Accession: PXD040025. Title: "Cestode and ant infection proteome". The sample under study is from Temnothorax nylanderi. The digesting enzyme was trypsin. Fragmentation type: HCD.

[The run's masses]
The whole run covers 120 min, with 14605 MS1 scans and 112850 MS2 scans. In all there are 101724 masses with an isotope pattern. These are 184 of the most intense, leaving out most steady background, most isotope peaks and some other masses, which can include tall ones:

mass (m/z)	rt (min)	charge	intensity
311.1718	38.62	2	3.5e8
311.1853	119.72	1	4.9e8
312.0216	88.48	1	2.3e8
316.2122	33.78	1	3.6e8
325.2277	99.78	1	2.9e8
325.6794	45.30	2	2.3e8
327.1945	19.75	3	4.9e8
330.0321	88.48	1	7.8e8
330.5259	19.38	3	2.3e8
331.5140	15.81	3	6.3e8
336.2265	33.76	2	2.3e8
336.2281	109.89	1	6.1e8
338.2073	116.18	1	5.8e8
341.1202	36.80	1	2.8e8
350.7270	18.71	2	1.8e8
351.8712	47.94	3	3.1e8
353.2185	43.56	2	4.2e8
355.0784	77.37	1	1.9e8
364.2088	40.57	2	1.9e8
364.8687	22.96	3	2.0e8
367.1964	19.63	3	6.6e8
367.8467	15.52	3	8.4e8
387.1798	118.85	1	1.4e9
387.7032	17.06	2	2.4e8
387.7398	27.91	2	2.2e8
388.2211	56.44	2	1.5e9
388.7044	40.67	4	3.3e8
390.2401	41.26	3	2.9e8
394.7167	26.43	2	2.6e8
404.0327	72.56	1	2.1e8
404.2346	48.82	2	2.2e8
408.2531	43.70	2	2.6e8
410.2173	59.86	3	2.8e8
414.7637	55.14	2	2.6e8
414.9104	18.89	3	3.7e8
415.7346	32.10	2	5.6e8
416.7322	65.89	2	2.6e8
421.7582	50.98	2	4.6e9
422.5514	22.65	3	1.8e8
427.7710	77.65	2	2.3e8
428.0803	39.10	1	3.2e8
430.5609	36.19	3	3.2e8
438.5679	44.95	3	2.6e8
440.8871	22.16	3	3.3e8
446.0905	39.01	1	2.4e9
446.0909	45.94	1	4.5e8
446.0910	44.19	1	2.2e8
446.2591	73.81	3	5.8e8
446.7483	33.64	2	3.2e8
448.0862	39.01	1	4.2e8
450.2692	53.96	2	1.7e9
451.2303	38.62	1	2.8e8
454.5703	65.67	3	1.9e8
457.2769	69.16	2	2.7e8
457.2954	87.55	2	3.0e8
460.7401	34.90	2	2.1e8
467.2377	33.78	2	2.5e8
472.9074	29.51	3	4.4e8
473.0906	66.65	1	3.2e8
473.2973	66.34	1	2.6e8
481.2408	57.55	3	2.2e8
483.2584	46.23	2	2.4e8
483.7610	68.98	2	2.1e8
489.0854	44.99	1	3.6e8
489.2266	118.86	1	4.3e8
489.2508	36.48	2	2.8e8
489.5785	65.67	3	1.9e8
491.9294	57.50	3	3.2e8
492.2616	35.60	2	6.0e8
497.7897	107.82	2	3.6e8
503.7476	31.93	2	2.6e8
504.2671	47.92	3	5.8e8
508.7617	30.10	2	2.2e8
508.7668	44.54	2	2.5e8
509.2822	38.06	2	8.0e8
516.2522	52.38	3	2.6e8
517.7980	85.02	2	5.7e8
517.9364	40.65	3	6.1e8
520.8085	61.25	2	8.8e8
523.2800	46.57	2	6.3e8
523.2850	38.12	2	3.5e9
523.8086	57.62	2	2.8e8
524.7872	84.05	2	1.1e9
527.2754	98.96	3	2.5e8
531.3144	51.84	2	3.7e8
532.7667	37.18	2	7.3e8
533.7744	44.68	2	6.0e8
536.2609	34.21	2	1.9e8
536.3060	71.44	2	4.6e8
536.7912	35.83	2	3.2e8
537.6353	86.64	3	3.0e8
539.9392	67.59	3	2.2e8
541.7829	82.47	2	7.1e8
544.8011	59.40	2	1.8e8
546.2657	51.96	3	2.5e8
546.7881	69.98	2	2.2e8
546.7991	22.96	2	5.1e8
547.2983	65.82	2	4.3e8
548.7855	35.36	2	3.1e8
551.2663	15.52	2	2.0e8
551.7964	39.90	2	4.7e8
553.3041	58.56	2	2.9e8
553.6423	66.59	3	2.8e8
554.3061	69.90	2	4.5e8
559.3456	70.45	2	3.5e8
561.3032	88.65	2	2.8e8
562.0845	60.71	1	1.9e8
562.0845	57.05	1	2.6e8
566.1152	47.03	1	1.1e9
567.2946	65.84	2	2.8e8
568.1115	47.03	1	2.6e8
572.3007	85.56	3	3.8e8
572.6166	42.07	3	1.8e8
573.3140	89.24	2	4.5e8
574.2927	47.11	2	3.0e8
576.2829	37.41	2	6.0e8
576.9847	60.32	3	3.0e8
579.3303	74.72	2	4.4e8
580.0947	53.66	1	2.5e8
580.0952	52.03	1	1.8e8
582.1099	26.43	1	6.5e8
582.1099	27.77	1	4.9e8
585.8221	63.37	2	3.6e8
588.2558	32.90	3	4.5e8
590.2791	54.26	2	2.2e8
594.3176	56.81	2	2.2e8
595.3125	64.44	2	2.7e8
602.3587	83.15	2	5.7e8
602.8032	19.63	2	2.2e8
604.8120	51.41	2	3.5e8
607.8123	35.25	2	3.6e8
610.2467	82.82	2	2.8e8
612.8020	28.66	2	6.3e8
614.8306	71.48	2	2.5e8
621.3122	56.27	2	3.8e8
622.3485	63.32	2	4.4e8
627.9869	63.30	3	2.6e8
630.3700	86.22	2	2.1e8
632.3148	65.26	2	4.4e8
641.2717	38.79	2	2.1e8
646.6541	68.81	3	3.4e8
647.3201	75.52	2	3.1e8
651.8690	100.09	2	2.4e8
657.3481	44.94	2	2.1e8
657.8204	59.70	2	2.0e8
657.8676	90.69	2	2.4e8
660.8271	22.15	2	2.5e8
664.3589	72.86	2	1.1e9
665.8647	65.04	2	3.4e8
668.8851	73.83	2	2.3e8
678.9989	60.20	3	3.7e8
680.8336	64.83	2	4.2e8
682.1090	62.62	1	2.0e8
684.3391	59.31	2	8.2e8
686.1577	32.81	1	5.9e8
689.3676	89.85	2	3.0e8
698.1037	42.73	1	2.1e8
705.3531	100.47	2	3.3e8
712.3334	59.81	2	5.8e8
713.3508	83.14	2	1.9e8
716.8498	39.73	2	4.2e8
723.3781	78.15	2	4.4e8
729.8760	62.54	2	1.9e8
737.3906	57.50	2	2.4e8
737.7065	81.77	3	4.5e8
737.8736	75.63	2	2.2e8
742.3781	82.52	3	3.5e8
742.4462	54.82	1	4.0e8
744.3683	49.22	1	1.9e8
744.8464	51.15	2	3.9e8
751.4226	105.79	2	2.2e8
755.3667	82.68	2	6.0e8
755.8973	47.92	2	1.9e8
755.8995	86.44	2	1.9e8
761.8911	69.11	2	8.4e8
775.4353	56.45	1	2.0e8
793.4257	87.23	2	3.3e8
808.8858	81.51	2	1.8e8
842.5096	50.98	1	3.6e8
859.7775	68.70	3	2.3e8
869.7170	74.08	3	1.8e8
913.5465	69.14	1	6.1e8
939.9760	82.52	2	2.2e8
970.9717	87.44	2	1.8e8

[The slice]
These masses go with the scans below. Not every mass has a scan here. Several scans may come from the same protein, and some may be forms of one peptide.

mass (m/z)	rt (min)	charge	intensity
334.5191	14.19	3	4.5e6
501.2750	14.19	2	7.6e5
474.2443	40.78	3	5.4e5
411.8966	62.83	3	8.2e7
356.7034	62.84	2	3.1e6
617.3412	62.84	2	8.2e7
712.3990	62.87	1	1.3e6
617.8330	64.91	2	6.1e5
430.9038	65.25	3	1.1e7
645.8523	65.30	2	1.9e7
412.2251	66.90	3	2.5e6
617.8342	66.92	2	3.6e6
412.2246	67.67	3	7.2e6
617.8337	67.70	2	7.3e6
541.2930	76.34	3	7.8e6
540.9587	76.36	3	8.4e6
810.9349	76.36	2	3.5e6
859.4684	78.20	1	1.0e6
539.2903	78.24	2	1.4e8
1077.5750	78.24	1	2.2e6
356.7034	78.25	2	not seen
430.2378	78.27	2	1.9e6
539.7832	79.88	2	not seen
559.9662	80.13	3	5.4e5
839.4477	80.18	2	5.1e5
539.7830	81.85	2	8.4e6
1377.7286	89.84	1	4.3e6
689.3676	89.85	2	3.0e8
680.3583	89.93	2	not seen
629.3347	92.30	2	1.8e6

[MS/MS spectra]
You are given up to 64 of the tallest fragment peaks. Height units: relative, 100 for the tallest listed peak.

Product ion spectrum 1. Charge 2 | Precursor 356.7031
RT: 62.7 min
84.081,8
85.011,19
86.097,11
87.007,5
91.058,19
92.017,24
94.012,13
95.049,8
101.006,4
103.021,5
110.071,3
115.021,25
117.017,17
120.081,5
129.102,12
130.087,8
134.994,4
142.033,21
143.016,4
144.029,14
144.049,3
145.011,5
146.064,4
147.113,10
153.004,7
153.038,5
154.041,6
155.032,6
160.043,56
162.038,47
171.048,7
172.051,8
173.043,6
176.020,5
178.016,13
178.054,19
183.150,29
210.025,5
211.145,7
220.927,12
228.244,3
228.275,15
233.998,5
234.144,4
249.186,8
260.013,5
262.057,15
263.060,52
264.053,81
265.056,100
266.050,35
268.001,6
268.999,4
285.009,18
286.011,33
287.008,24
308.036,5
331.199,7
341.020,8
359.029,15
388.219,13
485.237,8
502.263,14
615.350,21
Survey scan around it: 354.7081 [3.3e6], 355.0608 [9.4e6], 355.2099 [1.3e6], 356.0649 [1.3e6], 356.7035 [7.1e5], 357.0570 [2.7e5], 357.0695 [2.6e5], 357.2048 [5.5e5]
Peak assignments: y1 +K at 147.113; y2 +S at 234.144; y3 +P at 331.199; y4 +G at 388.219; y5 +N at 502.263; y6 +L at 615.350; b2 +PL at 211.145; y1-H2O at 129.102; y1-NH3 at 130.087; y5-NH3 at 485.237; a2 at 183.150; Imm-K-NH3 at 84.081; Imm-L/I at 86.097
Plausible peptides:
1. PLNGPSK: 90%
Protein: Apolipophorins (DBV15_00558, A0A4S2KSG0, Temnothorax longispinosus)

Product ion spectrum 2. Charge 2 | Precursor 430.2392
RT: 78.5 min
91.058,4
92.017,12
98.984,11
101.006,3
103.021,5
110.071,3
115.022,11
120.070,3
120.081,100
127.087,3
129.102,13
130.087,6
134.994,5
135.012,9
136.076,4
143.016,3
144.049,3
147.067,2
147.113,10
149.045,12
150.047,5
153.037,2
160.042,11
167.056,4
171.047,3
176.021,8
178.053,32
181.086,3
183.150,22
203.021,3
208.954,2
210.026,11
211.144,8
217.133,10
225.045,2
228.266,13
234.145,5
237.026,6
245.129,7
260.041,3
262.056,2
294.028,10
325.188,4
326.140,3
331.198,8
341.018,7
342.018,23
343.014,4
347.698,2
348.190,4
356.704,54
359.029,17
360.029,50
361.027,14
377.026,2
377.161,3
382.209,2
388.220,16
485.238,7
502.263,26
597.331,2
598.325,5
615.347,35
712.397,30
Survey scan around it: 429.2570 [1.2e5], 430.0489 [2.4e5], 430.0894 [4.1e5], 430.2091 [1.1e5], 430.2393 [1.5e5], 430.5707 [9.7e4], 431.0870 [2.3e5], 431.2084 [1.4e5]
Compared with scan 1, the neutral mass is about 147.07 Da heavier. Recurring here: that scan's y1, y2, y3, y4, y5 and y6.
Peak assignments: y1 +K at 147.113; y2 +S at 234.145; y3 +P at 331.198; y4 +G at 388.220; y5 +N at 502.263; y6 +L at 615.347; y7 +P at 712.397; y7 2+ at 356.704; b2 +FP at 245.129; y1-H2O at 129.102; y1-NH3 at 130.087; y5-NH3 at 485.238; y6-H2O at 597.331; y6-NH3 at 598.325; y7-H2O 2+ at 347.698; y7-NH3 2+ at 348.190; a2 at 217.133; internal PL-CO at 183.150; internal PL at 211.144; internal PLN at 325.188; internal PLNG at 382.209; Imm-F at 120.081
Plausible peptides:
1. FPLNGPSK: 99%
Protein: Apolipophorins (DBV15_00558, A0A4S2KSG0, Temnothorax longispinosus)

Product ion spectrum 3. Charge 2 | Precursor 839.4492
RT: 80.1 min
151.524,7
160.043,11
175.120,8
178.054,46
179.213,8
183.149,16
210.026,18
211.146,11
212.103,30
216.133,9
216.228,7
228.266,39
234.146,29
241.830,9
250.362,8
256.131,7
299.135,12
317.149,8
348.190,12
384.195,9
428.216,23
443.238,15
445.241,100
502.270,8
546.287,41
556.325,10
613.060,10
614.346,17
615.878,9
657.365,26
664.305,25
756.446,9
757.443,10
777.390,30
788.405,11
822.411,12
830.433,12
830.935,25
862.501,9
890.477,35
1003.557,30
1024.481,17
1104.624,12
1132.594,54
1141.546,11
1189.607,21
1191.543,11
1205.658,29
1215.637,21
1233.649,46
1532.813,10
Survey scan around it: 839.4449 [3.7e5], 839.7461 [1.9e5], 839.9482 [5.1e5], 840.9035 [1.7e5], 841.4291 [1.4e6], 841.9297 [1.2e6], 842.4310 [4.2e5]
Peak assignments: y2 +SK at 234.146; y3 +N at 348.190; y4 +P at 445.241; y5 +T at 546.287; y7 +LE at 788.405; b5 at 664.305; b6 +I at 777.390; b7 +L at 890.477; b8 +L at 1003.557; b9 +E at 1132.594; b10 +T at 1233.649; y2-H2O at 216.133; y4-NH3 at 428.216; b10-H2O at 1215.637; a10 at 1205.658; parent-H2O 2+ at 830.433; parent-NH3 2+ at 830.935; internal PN at 212.103; internal PNS at 299.135
Plausible peptides:
1. [+57.0215]-SRSFEILLETPNSK: 35%
2. SRSFE[+57.0215]ILLETPNSK: 20%
Protein: Apolipophorins (DBV15_00558, A0A4S2KSG0, Temnothorax longispinosus), if the peptide is right

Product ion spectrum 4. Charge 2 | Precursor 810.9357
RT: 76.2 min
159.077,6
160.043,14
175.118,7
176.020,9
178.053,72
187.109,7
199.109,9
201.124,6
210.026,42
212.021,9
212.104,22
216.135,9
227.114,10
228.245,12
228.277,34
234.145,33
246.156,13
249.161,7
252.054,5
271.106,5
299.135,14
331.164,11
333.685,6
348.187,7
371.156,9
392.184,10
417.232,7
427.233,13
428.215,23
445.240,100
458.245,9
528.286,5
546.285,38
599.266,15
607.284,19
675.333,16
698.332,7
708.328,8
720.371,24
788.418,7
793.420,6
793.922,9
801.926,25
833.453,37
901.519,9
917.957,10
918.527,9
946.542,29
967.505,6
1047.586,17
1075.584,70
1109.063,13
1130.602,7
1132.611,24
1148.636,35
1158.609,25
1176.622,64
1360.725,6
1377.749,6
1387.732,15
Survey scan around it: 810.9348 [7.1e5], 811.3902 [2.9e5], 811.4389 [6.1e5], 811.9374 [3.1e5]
Peak assignments: y2 +SK at 234.145; y3 +N at 348.187; y4 +P at 445.240; y5 +T at 546.285; y6 +E at 675.333; y7 +L at 788.418; y12 at 1377.749; b5 at 607.284; b6 +I at 720.371; b7 +L at 833.453; b7 2+ at 417.232; b8 +L at 946.542; b9 +E at 1075.584; b10 +T at 1176.622; b12 +PN at 1387.732; y2-H2O at 216.135; y3-NH3 at 331.164; y4-H2O at 427.233; y4-NH3 at 428.215; y5-H2O at 528.286; y12-NH3 at 1360.725; b2-NH3 at 227.114; b10-H2O at 1158.609; a9 at 1047.586; a10 at 1148.636; parent-H2O 2+ at 801.926; internal TP at 199.109; internal PN at 212.104; internal PNS at 299.135
Plausible peptides:
1. SRSFEILLETPNSK: 99%
Protein: Apolipophorins (DBV15_00558, A0A4S2KSG0, Temnothorax longispinosus)

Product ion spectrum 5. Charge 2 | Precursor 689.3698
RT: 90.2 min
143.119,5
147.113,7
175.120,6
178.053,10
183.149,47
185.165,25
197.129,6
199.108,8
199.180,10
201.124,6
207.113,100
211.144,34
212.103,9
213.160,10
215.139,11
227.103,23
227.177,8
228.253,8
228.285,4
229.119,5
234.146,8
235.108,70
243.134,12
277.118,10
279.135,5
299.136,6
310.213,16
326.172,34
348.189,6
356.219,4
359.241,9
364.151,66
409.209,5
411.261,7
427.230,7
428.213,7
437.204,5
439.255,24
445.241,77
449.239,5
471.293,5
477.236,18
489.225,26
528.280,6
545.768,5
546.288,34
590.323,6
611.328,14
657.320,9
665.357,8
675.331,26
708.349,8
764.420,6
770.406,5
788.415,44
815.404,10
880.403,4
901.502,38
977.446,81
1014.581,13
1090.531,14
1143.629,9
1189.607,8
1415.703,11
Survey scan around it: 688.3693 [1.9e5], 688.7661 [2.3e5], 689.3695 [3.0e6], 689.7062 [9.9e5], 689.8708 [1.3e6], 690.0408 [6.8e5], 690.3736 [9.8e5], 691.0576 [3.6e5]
Against scan 4, the neutral mass is about 243.13 Da lighter. The peaks in common include scan 4's y2, y3, y4, y5, y6 and y7. Moved by the same mass: scan 4's b5 to 364.151 (b3 here), b6 to 477.236 (b4 here), b7 to 590.323 (b5 here).
Peak assignments: y1 +K at 147.113; y2 +S at 234.146; y3 +N at 348.189; y4 +P at 445.241; y5 +T at 546.288; y6 +E at 675.331; y7 +L at 788.415; y8 +L at 901.502; y9 +I at 1014.581; y10 +E at 1143.629; b2 +SF at 235.108; b3 +E at 364.151; b4 +I at 477.236; b5 +L at 590.323; y4-H2O at 427.230; y4-NH3 at 428.213; y5-H2O at 528.280; y6-H2O at 657.320; y7-H2O at 770.406; a2 at 207.113; a4 at 449.239; internal TP at 199.108; internal IL-CO at 199.180; internal PN at 212.103; internal EI-CO at 215.139; internal IL at 227.177; internal EI at 243.134; internal FE at 277.118; internal PNS at 299.136; internal EIL at 356.219
Plausible peptides:
1. SFEILLETPNSK: 99%
Protein: Apolipophorins (DBV15_00558, A0A4S2KSG0, Temnothorax longispinosus)

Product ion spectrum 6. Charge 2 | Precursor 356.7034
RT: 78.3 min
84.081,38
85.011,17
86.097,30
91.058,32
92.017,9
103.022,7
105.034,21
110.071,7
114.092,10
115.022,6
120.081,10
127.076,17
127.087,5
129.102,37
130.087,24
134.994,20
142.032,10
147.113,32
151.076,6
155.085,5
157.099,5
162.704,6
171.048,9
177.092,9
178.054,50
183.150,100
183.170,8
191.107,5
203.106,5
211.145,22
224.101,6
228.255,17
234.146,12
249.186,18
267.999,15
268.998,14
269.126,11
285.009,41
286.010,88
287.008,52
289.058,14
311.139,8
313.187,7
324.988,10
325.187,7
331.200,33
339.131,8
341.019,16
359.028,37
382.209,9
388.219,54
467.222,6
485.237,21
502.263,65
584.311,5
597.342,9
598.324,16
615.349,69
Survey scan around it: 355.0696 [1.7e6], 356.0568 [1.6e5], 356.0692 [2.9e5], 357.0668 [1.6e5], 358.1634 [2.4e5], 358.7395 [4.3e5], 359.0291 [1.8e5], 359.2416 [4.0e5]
The same precursor as scan 1, but 16 min later. The peaks in common include scan 1's b2, y1, y2, y3, y4, y5 and y6.
Peak assignments: y1 +K at 147.113; y2 +S at 234.146; y3 +P at 331.200; y4 +G at 388.219; y5 +N at 502.263; y6 +L at 615.349; b2 +PL at 211.145; b3 +N at 325.187; b4 +G at 382.209; y1-H2O at 129.102; y1-NH3 at 130.087; y3-H2O at 313.187; y5-NH3 at 485.237; y6-H2O at 597.342; y6-NH3 at 598.324; a2 at 183.150; internal NGP at 269.126; Imm-K-NH3 at 84.081; Imm-L/I at 86.097
Plausible peptides:
1. PLNGPSK: 99%
Protein: Apolipophorins (DBV15_00558, A0A4S2KSG0, Temnothorax longispinosus)

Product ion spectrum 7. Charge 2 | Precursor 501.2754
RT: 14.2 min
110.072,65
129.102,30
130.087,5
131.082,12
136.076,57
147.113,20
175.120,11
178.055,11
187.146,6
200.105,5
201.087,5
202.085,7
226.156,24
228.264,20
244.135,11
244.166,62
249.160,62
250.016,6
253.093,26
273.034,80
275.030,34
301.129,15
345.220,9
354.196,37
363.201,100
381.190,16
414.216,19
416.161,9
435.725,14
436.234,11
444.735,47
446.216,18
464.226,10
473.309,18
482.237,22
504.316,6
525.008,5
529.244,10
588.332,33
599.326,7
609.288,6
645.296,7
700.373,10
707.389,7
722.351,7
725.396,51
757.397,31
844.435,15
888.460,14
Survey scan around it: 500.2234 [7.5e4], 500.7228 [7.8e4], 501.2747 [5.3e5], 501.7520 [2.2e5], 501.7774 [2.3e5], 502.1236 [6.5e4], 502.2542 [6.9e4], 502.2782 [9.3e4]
Peak assignments: y1 +K at 147.113; y2 +P at 244.166; y3 +T at 345.220; y4 +K at 473.309; y5 +D at 588.332; y6 +H at 725.396; y6 2+ at 363.201; y7 +Y at 888.460; y7 2+ at 444.735; b3 +IYH at 414.216; b4 +D at 529.244; y1-H2O at 129.102; y1-NH3 at 130.087; y2-H2O at 226.156; y6-H2O at 707.389; y6-H2O 2+ at 354.196; y7-H2O 2+ at 435.725; a2 at 249.160; internal HD at 253.093; internal YH at 301.129; internal HDK at 381.190; internal YHD at 416.161; internal HDKT at 482.237; Imm-H at 110.072; Imm-Y at 136.076
Plausible peptides:
1. IYHDKTPK: 99%
Protein: Apolipophorins (DBV15_00558, A0A4S2KSG0, Temnothorax longispinosus)

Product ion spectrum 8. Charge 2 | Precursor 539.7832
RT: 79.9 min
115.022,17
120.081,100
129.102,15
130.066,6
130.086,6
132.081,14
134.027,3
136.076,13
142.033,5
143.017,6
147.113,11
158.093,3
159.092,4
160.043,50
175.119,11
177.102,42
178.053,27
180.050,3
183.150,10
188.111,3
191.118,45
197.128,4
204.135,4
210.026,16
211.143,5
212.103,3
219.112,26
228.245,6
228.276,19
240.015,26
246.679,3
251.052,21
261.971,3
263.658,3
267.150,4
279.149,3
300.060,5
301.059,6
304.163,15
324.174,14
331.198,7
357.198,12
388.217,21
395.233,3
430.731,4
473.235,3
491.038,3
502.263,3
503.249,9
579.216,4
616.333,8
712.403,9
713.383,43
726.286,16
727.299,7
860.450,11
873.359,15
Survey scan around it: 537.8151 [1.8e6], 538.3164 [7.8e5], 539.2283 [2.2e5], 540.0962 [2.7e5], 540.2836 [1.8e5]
Relative to scan 2, the neutral mass is about 219.09 Da heavier. Recurring here: scan 2's y1, y3 and y4.
Peak assignments: y1 +K at 147.113; y3 +PS at 331.198; y4 +G at 388.217; y5 +N[+0.9840] at 503.249; y6 +L at 616.333; y7 +P at 713.383; y7 2+ at 357.198; y8 +F at 860.450; y8 2+ at 430.731; b2 +AF at 219.112; y1-H2O at 129.102; y1-NH3 at 130.086; a2 at 191.118; Imm-F at 120.081
Plausible peptides:
1. AFFPLN[+0.9840]GPSK: 98%
Protein: Apolipophorins (DBV15_00558, A0A4S2KSG0, Temnothorax longispinosus)

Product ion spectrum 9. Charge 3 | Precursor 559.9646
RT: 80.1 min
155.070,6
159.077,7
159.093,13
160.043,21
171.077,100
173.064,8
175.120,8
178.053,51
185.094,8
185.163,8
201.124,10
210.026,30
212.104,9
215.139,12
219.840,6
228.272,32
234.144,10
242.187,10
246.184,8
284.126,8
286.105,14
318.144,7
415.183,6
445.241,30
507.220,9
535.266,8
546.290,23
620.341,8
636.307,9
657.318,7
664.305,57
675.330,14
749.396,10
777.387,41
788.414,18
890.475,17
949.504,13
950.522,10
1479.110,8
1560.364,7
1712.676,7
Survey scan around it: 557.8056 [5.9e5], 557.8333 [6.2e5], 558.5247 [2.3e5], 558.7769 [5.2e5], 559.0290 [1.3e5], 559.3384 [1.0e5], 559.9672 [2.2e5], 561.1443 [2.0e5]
Relative to scan 4, the neutral mass is about 57.02 Da heavier. Shared peaks include scan 4's y2, y4, y5, y6 and y7. Shifted by that mass: that scan's b5 to 664.305, b6 to 777.387, b7 to 890.475.
Peak assignments: y2 +SK at 234.144; y4 +PN at 445.241; y5 +T at 546.290; y6 +E at 675.330; y7 +L at 788.414; b4 at 535.266; b5 +E at 664.305; b6 +I at 777.387; b7 +L at 890.475; y6-H2O at 657.318; a5 at 636.307; a6 at 749.396
Plausible peptides:
1. [+57.0215]-SRSFEILLETPNSK: 65%
Protein: Apolipophorins (DBV15_00558, A0A4S2KSG0, Temnothorax longispinosus), if the peptide is right

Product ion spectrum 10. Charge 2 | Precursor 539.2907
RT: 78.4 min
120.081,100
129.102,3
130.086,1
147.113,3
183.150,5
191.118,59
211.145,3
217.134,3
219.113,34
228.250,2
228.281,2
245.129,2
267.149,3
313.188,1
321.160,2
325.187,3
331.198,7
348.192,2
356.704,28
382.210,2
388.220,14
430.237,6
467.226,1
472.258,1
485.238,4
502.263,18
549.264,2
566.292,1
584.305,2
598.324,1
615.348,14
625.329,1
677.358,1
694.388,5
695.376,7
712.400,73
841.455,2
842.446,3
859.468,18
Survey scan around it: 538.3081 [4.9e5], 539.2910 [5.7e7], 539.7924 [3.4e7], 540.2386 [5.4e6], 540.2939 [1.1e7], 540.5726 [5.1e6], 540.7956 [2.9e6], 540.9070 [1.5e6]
Relative to scan 8, the neutral mass is about 0.98 Da lighter. Shared peaks include scan 8's b2, y1, y3 and y4. Shifted by that mass, divided by the ion's charge: that scan's y5 to 502.263, y6 to 615.348, y7 to 712.400, y7 2+ to 356.704, y8 to 859.468.
Peak assignments: y1 +K at 147.113; y3 +PS at 331.198; y4 +G at 388.220; y5 +N at 502.263; y6 +L at 615.348; y7 +P at 712.400; y7 2+ at 356.704; y8 +F at 859.468; y8 2+ at 430.237; b2 +AF at 219.113; y1-H2O at 129.102; y1-NH3 at 130.086; y3-H2O at 313.188; y5-NH3 at 485.238; y6-NH3 at 598.324; y7-H2O at 694.388; y7-NH3 at 695.376; y7-NH3 2+ at 348.192; y8-H2O at 841.455; y8-NH3 at 842.446; a2 at 191.118; internal PL-CO at 183.150; internal PL at 211.145; internal FP-CO at 217.134; internal FP at 245.129; internal PLN at 325.187; internal PLNG at 382.210; internal FPLN at 472.258; internal PLNGPS at 566.292; Imm-F at 120.081
Plausible peptides:
1. AFFPLNGPSK: 99%
Protein: Apolipophorins (DBV15_00558, A0A4S2KSG0, Temnothorax longispinosus)

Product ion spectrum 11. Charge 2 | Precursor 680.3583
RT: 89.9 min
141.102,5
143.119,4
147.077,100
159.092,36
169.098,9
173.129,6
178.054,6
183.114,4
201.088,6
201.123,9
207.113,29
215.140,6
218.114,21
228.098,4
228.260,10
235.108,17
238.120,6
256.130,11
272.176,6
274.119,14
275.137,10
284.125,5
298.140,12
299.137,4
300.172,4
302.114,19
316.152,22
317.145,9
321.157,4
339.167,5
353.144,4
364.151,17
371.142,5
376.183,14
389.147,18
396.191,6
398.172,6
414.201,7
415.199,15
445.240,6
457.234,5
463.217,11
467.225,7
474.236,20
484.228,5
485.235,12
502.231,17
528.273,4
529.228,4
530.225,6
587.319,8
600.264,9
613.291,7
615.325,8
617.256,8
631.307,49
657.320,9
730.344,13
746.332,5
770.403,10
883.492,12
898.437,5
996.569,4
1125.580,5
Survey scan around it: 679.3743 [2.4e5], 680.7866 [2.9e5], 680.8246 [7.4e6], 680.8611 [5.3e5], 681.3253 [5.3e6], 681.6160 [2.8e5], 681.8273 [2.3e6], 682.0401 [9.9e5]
Peak assignments: y4 at 445.240; y5 +T[-18.0106] at 528.273; y6 +E at 657.320; y7 +L at 770.403; y8 +L at 883.492; y9 +I at 996.569; b2 +SF at 235.108; b3 +E at 364.151; a2 at 207.113
Plausible peptides:
1. SFEILLET[-18.0106]PNSK: 35%
Protein: Apolipophorins (DBV15_00558, A0A4S2KSG0, Temnothorax longispinosus), if the peptide is right

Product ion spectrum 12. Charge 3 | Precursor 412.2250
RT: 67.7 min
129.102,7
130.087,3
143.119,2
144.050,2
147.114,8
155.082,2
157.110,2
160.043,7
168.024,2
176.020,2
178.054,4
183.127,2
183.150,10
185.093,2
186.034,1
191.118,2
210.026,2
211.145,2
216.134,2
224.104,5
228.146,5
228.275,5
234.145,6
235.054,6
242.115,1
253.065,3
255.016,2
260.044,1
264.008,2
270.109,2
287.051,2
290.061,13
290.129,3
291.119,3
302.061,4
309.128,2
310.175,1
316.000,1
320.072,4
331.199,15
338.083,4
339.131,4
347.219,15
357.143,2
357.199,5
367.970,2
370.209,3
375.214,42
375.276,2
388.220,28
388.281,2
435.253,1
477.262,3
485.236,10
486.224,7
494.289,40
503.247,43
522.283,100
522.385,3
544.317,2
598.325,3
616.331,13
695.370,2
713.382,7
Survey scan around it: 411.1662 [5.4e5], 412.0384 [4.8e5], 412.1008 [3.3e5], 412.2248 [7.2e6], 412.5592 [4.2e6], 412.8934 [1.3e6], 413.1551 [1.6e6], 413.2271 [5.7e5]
Against scan 8, the neutral mass is about 156.10 Da heavier. The peaks in common include that scan's y1, y3, y4, y5, y6, y7 and y7 2+. Moved by the same mass: that scan's b2 to 375.214 (b3 here).
Peak assignments: y1 +K at 147.114; y2 +S at 234.145; y3 +P at 331.199; y4 +G at 388.220; y5 +N[+0.9840] at 503.247; y6 +L at 616.331; y7 +P at 713.382; y7 2+ at 357.199; b2 +RA at 228.146; b3 +F at 375.214; b4 +F at 522.283; b5 2+ +P at 310.175; y1-H2O at 129.102; y1-NH3 at 130.087; y2-H2O at 216.134; y4-H2O at 370.209; y5-H2O at 485.236; y5-NH3 at 486.224; y6-H2O at 598.325; y7-H2O at 695.370; a3 at 347.219; a4 at 494.289; internal GP at 155.082; internal PL-CO at 183.150; internal PS at 185.093; internal PL at 211.145; internal GPS-H2O at 224.104; internal GPS at 242.115; internal N[+0.9840]GP at 270.109; internal N[+0.9840]GPS at 357.143
Plausible peptides:
1. RAFFPLN[+0.9840]GPSK: 99%
Protein: Apolipophorins (DBV15_00558, A0A4S2KSG0, Temnothorax longispinosus)

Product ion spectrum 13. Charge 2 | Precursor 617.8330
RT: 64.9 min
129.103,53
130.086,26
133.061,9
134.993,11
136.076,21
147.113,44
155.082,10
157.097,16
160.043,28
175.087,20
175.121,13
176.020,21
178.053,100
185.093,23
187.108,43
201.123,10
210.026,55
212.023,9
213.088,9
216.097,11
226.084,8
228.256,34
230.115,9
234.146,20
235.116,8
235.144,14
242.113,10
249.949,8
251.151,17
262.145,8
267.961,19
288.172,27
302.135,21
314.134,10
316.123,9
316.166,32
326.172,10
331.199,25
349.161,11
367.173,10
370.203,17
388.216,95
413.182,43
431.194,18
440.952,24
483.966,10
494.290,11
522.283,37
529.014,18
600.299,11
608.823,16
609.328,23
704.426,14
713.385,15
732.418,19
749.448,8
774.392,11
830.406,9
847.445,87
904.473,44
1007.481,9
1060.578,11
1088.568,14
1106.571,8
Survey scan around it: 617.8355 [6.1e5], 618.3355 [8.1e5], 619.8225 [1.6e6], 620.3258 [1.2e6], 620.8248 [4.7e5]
Same neutral mass as scan 12, at another charge, but 3 min earlier. The peaks in common include scan 12's b4, y1, y2, y3, y4 and y7.
Peak assignments: y1 +K at 147.113; y2 +S at 234.146; y3 +P at 331.199; y4 +G at 388.216; y7 +PLN[+0.9840] at 713.385; b4 at 522.283; b6 +PL at 732.418; b7 +N[+0.9840] at 847.445; b8 +G at 904.473; b10 +PS at 1088.568; y1-H2O at 129.103; y1-NH3 at 130.086; y4-H2O at 370.203; a4 at 494.290; a6 at 704.426; parent-H2O 2+ at 608.823; parent-NH3 2+ at 609.328; internal GPS at 242.113; internal PLN[+0.9840] at 326.172
Plausible peptides:
1. RAFFPLN[+0.9840]GPSK: 99%
Protein: Apolipophorins (DBV15_00558, A0A4S2KSG0, Temnothorax longispinosus)

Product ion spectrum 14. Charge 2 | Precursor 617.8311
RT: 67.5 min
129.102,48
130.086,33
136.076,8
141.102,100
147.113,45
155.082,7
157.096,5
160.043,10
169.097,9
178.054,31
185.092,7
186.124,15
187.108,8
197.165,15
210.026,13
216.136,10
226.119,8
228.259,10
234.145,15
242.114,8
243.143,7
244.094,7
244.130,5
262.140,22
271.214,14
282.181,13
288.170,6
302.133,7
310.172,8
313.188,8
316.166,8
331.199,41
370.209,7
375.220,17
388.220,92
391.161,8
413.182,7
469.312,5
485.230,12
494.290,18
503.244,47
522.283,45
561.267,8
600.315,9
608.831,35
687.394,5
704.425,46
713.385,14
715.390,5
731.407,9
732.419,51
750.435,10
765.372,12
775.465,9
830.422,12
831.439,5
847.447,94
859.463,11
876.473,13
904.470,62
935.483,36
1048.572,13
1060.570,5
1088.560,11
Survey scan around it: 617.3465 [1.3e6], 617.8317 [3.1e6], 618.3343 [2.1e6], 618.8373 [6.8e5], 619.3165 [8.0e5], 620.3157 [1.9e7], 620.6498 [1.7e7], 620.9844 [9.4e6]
The same precursor as scan 13, but 3 min later. The peaks in common include scan 13's b7, b8, b10, y1, y2, y3, y4 and y7.
Peak assignments: y1 +K at 147.113; y2 +S at 234.145; y3 +P at 331.199; y4 +G at 388.220; y5 +N[+0.9840] at 503.244; y7 +PL at 713.385; b4 at 522.283; b5 2+ +P at 310.172; b6 +L at 732.419; b7 +N[+0.9840] at 847.447; b8 +G at 904.470; b10 +PS at 1088.560; y1-H2O at 129.102; y1-NH3 at 130.086; y2-H2O at 216.136; y3-H2O at 313.188; y4-H2O at 370.209; b6-NH3 at 715.390; b7-NH3 at 830.422; a4 at 494.290; a6 at 704.425; a8 at 876.473; parent-H2O 2+ at 608.831; internal GP at 155.082; internal PS-CO at 157.096; internal PS at 185.092; internal GPS at 242.114
Plausible peptides:
1. RAFFPLN[+0.9840]GPSK: 99%
Protein: Apolipophorins (DBV15_00558, A0A4S2KSG0, Temnothorax longispinosus)

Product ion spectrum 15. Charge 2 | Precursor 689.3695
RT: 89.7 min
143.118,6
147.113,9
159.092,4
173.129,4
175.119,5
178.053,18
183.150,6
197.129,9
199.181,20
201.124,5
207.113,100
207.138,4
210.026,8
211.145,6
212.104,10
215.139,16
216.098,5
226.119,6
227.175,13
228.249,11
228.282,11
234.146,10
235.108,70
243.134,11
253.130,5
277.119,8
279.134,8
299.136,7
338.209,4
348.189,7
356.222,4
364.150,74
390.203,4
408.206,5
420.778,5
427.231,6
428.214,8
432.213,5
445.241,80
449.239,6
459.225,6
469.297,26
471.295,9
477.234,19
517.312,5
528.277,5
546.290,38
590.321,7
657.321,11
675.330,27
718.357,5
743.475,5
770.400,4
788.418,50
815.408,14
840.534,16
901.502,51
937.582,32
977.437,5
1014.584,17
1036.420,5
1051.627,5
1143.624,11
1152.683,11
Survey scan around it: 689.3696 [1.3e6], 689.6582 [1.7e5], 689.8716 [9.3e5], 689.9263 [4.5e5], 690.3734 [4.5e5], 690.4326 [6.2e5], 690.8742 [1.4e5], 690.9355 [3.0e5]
The same precursor as scan 5. Recurring here: that scan's y3, y4, y5, y6, y7, y8, y9 and y10.
Peak assignments: y1 +K at 147.113; y2 +S at 234.146; y3 +N at 348.189; y4 +P at 445.241; y5 +T at 546.290; y6 +E at 675.330; y7 +L at 788.418; y8 +L at 901.502; y9 +I at 1014.584; y10 +E at 1143.624; b2 +SF at 235.108; b3 +E at 364.150; b4 +I at 477.234; b5 +L at 590.321; y4-H2O at 427.231; y4-NH3 at 428.214; y5-H2O at 528.277; y6-H2O at 657.321; y7-H2O at 770.400; b4-H2O at 459.225; a2 at 207.113; a4 at 449.239; internal IL-CO at 199.181; internal PN at 212.104; internal EI-CO at 215.139; internal IL at 227.175; internal EI at 243.134; internal FE at 277.119; internal PNS at 299.136; internal EIL-H2O at 338.209; internal EIL at 356.222; internal FEI at 390.203
Plausible peptides:
1. SFEILLETPNSK: 99%
Protein: Apolipophorins (DBV15_00558, A0A4S2KSG0, Temnothorax longispinosus)

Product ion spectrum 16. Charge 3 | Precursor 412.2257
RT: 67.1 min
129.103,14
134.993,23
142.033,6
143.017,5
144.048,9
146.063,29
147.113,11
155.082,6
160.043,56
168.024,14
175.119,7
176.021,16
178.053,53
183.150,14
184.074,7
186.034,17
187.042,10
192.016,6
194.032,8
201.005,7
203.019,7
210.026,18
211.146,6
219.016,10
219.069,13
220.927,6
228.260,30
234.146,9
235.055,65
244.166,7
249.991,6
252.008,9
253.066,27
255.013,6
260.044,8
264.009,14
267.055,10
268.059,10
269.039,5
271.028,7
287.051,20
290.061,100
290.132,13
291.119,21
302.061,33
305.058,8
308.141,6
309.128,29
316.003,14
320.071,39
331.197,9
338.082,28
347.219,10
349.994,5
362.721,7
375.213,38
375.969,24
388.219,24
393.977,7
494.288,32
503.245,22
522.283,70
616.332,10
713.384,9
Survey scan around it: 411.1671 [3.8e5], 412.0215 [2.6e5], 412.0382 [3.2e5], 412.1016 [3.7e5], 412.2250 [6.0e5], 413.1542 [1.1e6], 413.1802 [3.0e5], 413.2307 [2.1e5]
The same precursor as scan 12. Recurring here: that scan's b4, y1, y2, y3, y4, y5, y6 and y7.
Peak assignments: y1 +K at 147.113; y2 +S at 234.146; y3 +P at 331.197; y4 +G at 388.219; y5 +N[+0.9840] at 503.245; y6 +L at 616.332; y7 +P at 713.384; b3 +RAF at 375.213; b4 +F at 522.283; y1-H2O at 129.103; a3 at 347.219; a4 at 494.288
Plausible peptides:
1. RAFFPLN[+0.9840]GPSK: 99%
Protein: Apolipophorins (DBV15_00558, A0A4S2KSG0, Temnothorax longispinosus)

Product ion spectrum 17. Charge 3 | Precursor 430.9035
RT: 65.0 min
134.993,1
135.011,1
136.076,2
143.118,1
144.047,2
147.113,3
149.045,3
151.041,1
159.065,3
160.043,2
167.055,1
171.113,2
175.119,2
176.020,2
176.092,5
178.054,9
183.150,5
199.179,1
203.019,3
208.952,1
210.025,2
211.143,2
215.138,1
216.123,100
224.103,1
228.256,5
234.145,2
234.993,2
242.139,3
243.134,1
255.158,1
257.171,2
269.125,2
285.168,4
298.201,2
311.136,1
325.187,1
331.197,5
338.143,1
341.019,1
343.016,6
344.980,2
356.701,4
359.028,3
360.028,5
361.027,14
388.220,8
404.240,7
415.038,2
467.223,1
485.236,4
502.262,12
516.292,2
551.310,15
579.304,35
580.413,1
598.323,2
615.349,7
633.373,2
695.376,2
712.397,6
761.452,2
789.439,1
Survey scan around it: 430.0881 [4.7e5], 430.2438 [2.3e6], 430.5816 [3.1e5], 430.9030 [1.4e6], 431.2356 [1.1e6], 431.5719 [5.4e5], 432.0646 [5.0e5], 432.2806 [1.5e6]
Against scan 16, the neutral mass is about 56.03 Da heavier. Recurring here: that scan's y1, y2, y3 and y4.
Peak assignments: y1 +K at 147.113; y2 +S at 234.145; y3 +P at 331.197; y4 +G at 388.220; y5 +N at 502.262; y6 +L at 615.349; y7 +P at 712.397; y7 2+ at 356.701; b2 +[+57.0215]-RA at 285.168; b4 +FF at 579.304; b6 +PL at 789.439; y5-NH3 at 485.236; y6-NH3 at 598.323; y7-NH3 at 695.376; a2 at 257.171; a3 at 404.240; a4 at 551.310; internal NGP at 269.125; internal PLN at 325.187
Plausible peptides:
1. [+57.0215]-RAFFPLNGPSK: 70%
Protein: Apolipophorins (DBV15_00558, A0A4S2KSG0, Temnothorax longispinosus), if the peptide is right

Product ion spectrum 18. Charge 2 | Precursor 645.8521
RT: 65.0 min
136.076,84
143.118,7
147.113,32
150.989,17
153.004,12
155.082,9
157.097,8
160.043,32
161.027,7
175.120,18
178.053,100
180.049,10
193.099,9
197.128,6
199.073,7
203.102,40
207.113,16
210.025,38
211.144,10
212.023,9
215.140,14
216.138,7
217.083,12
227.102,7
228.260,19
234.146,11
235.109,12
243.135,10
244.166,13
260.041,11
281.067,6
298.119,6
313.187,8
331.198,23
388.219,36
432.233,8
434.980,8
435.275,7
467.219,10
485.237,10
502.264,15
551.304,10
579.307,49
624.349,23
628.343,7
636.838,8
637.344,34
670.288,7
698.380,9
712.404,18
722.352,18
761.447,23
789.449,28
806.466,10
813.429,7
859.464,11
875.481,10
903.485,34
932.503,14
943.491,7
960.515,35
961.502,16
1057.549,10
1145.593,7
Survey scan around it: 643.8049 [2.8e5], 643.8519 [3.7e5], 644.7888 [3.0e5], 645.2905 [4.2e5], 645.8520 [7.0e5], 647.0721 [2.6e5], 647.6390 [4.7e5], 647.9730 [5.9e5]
Relative to scan 16, this peptide measures about 56.03 Da heavier. Recurring here: that scan's y1, y2, y3 and y4.
Peak assignments: y1 +K at 147.113; y2 +S at 234.146; y3 +P at 331.198; y4 +G at 388.219; y5 +N at 502.264; y7 +PL at 712.404; y8 +F at 859.464; b3 +[+57.0215]-RAF at 432.233; b4 +F at 579.307; b6 +PL at 789.449; b7 +N at 903.485; b8 +G at 960.515; b9 +P at 1057.549; y2-H2O at 216.138; y3-H2O at 313.187; y5-NH3 at 485.237; b8-NH3 at 943.491; a6 at 761.447; parent-H2O 2+ at 636.838; parent-NH3 2+ at 637.344
Plausible peptides:
1. [+57.0215]-RAFFPLNGPSK: 65%
Protein: Apolipophorins (DBV15_00558, A0A4S2KSG0, Temnothorax longispinosus), if the peptide is right

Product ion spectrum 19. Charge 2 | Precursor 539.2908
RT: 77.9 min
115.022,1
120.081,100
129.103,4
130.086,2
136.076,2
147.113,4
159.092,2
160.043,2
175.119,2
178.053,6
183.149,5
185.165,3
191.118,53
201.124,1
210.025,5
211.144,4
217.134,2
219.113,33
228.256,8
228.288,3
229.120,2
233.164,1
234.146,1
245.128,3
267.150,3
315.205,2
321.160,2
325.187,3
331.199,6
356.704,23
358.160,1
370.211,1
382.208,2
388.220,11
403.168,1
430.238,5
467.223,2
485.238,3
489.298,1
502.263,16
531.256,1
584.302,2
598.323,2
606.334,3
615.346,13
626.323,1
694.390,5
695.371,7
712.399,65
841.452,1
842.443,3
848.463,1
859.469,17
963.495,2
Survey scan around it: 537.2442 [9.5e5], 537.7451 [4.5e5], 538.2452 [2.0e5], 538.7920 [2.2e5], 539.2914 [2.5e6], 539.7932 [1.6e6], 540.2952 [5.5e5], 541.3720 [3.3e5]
Same precursor as scan 10. The peaks in common include scan 10's y3, y4, y5, y6, y7, y7 2+, y8 and y8 2+.
Peak assignments: y1 +K at 147.113; y2 +S at 234.146; y3 +P at 331.199; y4 +G at 388.220; y5 +N at 502.263; y6 +L at 615.346; y7 +P at 712.399; y7 2+ at 356.704; y8 +F at 859.469; y8 2+ at 430.238; b2 +AF at 219.113; y1-H2O at 129.103; y1-NH3 at 130.086; y4-H2O at 370.211; y5-NH3 at 485.238; y6-NH3 at 598.323; y7-H2O at 694.390; y7-NH3 at 695.371; y8-H2O at 841.452; y8-NH3 at 842.443; a2 at 191.118; internal PL-CO at 183.149; internal PL at 211.144; internal FP-CO at 217.134; internal FP at 245.128; internal PLN at 325.187; internal PLNG at 382.208; Imm-F at 120.081
Plausible peptides:
1. AFFPLNGPSK: 99%
Protein: Apolipophorins (DBV15_00558, A0A4S2KSG0, Temnothorax longispinosus)

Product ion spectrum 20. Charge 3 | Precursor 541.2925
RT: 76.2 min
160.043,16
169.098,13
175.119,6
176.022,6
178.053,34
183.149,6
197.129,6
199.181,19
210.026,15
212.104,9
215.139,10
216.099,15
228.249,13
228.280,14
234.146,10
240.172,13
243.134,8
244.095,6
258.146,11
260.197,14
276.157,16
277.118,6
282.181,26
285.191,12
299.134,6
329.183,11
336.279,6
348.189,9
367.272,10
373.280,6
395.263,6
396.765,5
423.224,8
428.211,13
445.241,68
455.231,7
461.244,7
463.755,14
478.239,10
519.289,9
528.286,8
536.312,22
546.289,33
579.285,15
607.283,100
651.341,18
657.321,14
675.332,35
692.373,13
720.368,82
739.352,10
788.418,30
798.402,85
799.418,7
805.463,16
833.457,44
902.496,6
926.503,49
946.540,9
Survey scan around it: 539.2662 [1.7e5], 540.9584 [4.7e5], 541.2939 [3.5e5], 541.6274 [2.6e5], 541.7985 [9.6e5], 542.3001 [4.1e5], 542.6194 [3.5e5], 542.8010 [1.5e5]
Peak assignments: y2 +SK at 234.146; y3 +N at 348.189; y4 +P at 445.241; y5 +T at 546.289; y6 +E at 675.332; y7 +L at 788.418; b4 at 478.239; b5 +E at 607.283; b6 +I at 720.368; b7 +L at 833.457; b8 +L at 946.540; y4-NH3 at 428.211; y5-H2O at 528.286; y6-H2O at 657.321; a5 at 579.285; a6 at 692.373; a7 at 805.463; internal PN at 212.104; internal EI-CO at 215.139; internal EI at 243.134; internal FE at 277.118; internal PNS at 299.134
Plausible peptides:
1. SRSFEILLETPNSK as its M+1 isotope: 99%
Protein: Apolipophorins (DBV15_00558, A0A4S2KSG0, Temnothorax longispinosus)

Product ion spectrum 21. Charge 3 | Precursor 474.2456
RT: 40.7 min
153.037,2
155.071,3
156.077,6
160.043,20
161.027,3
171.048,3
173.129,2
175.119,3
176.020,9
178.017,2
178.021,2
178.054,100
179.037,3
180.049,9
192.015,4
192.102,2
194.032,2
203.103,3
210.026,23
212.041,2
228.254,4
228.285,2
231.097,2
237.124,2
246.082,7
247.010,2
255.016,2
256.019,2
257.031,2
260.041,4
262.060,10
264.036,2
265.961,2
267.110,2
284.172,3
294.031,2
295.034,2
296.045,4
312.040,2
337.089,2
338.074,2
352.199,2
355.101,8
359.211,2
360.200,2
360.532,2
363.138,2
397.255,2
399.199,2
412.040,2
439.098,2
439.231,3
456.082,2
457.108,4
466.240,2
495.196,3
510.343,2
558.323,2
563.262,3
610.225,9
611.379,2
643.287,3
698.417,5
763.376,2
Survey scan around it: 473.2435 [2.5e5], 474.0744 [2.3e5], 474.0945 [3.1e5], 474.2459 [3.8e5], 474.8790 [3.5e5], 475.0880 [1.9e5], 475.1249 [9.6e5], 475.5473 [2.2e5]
Peak assignments: y3 +HLK at 397.255; y4 +I at 510.343; y5 +T at 611.379; y6 +S at 698.417; b2 +HE at 267.110; b4 +NN at 495.196; b5 +D at 610.225; b3-H2O at 363.138
Plausible peptides:
1. HENNDLSTIHLK: 90%
Protein: Apolipophorins (DBV15_00558, A0A4S2KSG0, Temnothorax longispinosus)

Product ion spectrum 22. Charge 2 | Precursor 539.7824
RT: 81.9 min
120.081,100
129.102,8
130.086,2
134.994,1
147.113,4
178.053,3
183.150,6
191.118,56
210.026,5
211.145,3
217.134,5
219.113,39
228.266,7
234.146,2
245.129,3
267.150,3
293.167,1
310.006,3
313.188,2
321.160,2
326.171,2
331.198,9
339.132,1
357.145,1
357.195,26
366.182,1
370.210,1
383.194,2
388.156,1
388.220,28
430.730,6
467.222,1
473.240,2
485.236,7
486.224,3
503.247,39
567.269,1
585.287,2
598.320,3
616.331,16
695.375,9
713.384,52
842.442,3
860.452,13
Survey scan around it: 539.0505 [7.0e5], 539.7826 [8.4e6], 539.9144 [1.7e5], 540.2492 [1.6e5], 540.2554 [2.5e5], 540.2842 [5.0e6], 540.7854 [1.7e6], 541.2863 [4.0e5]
The same precursor as scan 8, but 2 min later. Shared peaks include that scan's y3, y4, y5, y6, y7, y7 2+, y8 and y8 2+.
Peak assignments: y1 +K at 147.113; y2 +S at 234.146; y3 +P at 331.198; y4 +G at 388.220; y5 +N[+0.9840] at 503.247; y6 +L at 616.331; y7 +P at 713.384; y7 2+ at 357.195; y8 +F at 860.452; y8 2+ at 430.730; b2 +AF at 219.113; b3 +F at 366.182; y1-H2O at 129.102; y1-NH3 at 130.086; y3-H2O at 313.188; y4-H2O at 370.210; y5-H2O at 485.236; y5-NH3 at 486.224; y6-H2O at 598.320; y7-H2O at 695.375; y8-H2O at 842.442; a2 at 191.118; internal PL-CO at 183.150; internal PL at 211.145; internal FP-CO at 217.134; internal FP at 245.129; internal PLN[+0.9840] at 326.171; internal PLN[+0.9840]G at 383.194; internal FPLN[+0.9840] at 473.240; Imm-F at 120.081
Plausible peptides:
1. AFFPLN[+0.9840]GPSK: 99%
Protein: Apolipophorins (DBV15_00558, A0A4S2KSG0, Temnothorax longispinosus)

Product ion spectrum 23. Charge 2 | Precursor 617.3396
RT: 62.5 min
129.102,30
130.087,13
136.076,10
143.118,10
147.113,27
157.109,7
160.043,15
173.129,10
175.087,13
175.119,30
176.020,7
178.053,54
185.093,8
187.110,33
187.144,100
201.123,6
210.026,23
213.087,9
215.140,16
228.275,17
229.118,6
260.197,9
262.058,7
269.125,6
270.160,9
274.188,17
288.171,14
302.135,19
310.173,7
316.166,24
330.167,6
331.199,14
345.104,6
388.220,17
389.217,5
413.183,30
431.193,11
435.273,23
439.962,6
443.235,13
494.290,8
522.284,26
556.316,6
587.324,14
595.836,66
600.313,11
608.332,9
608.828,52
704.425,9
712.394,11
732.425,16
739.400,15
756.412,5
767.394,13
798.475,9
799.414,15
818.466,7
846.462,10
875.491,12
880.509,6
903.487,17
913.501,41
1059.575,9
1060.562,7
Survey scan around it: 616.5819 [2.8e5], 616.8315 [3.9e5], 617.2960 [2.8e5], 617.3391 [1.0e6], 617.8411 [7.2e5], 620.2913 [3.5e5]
Compared with scan 14, this peptide measures about 0.98 Da lighter. The peaks in common include that scan's b4, b5 2+, b6, y1, y3 and y4. Shifted by that mass: that scan's b7 to 846.462, b8 to 903.487, y7 to 712.394.
Peak assignments: y1 +K at 147.113; y3 +PS at 331.199; y4 +G at 388.220; y7 +PLN at 712.394; b4 at 522.284; b5 2+ +P at 310.173; b6 +L at 732.425; b7 +N at 846.462; b8 +G at 903.487; y1-H2O at 129.102; y1-NH3 at 130.087; y10-H2O at 1059.575; a4 at 494.290; a6 at 704.425; a7 at 818.466; a8 at 875.491; parent-H2O 2+ at 608.332; parent-NH3 2+ at 608.828; internal NGP at 269.125
Plausible peptides:
1. RAFFPLNGPSK: 99%
Protein: Apolipophorins (DBV15_00558, A0A4S2KSG0, Temnothorax longispinosus)

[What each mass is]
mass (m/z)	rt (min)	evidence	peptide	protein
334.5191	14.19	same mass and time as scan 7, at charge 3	IYHDKTPK	Apolipophorins (A0A4S2KSG0)
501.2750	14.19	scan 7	IYHDKTPK	Apolipophorins (A0A4S2KSG0)
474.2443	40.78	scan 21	HENNDLSTIHLK	Apolipophorins (A0A4S2KSG0)
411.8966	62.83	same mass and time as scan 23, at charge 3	RAFFPLNGPSK	Apolipophorins (A0A4S2KSG0)
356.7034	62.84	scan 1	PLNGPSK	Apolipophorins (A0A4S2KSG0)
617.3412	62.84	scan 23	RAFFPLNGPSK	Apolipophorins (A0A4S2KSG0)
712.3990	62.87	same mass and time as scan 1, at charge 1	PLNGPSK	Apolipophorins (A0A4S2KSG0)
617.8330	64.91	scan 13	RAFFPLN[+0.9840]GPSK	Apolipophorins (A0A4S2KSG0)
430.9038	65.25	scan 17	[+57.0215]-RAFFPLNGPSK (uncertain)	Apolipophorins (A0A4S2KSG0), if the peptide is right
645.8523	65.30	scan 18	[+57.0215]-RAFFPLNGPSK (uncertain)	Apolipophorins (A0A4S2KSG0), if the peptide is right
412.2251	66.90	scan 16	RAFFPLN[+0.9840]GPSK	Apolipophorins (A0A4S2KSG0)
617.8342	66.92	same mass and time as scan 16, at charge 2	RAFFPLN[+0.9840]GPSK	Apolipophorins (A0A4S2KSG0)
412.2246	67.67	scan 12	RAFFPLN[+0.9840]GPSK	Apolipophorins (A0A4S2KSG0)
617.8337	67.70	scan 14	RAFFPLN[+0.9840]GPSK	Apolipophorins (A0A4S2KSG0)
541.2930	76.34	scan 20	SRSFEILLETPNSK as its M+1 isotope	Apolipophorins (A0A4S2KSG0)
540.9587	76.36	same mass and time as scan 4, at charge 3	SRSFEILLETPNSK	Apolipophorins (A0A4S2KSG0)
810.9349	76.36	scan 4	SRSFEILLETPNSK	Apolipophorins (A0A4S2KSG0)
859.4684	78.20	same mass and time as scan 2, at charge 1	FPLNGPSK	Apolipophorins (A0A4S2KSG0)
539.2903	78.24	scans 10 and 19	AFFPLNGPSK	Apolipophorins (A0A4S2KSG0)
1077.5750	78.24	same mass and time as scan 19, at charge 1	AFFPLNGPSK	Apolipophorins (A0A4S2KSG0)
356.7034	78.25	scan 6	PLNGPSK	Apolipophorins (A0A4S2KSG0)
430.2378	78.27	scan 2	FPLNGPSK	Apolipophorins (A0A4S2KSG0)
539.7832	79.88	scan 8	AFFPLN[+0.9840]GPSK	Apolipophorins (A0A4S2KSG0)
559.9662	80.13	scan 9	[+57.0215]-SRSFEILLETPNSK (uncertain)	Apolipophorins (A0A4S2KSG0), if the peptide is right
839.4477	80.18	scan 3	[+57.0215]-SRSFEILLETPNSK (only a guess)	Apolipophorins (A0A4S2KSG0), if the peptide is right
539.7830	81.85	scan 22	AFFPLN[+0.9840]GPSK	Apolipophorins (A0A4S2KSG0)
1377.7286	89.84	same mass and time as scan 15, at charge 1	SFEILLETPNSK	Apolipophorins (A0A4S2KSG0)
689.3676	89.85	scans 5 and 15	SFEILLETPNSK	Apolipophorins (A0A4S2KSG0)
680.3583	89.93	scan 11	SFEILLET[-18.0106]PNSK (only a guess)	Apolipophorins (A0A4S2KSG0), if the peptide is right
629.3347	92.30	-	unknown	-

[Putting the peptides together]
- Scans 1, 2, 4, 5, 6, 7, 8, 10, 12, 13, 14, 15, 16, 19, 20, 21, 22 and 23: 8 peptides of Apolipophorins (DBV15_00558, A0A4S2KSG0, Temnothorax longispinosus). These scans cover residues 1020-1030 and 1035-1068 of its 3437 residues. Scans 3, 9, 11, 17 and 18 may belong here too.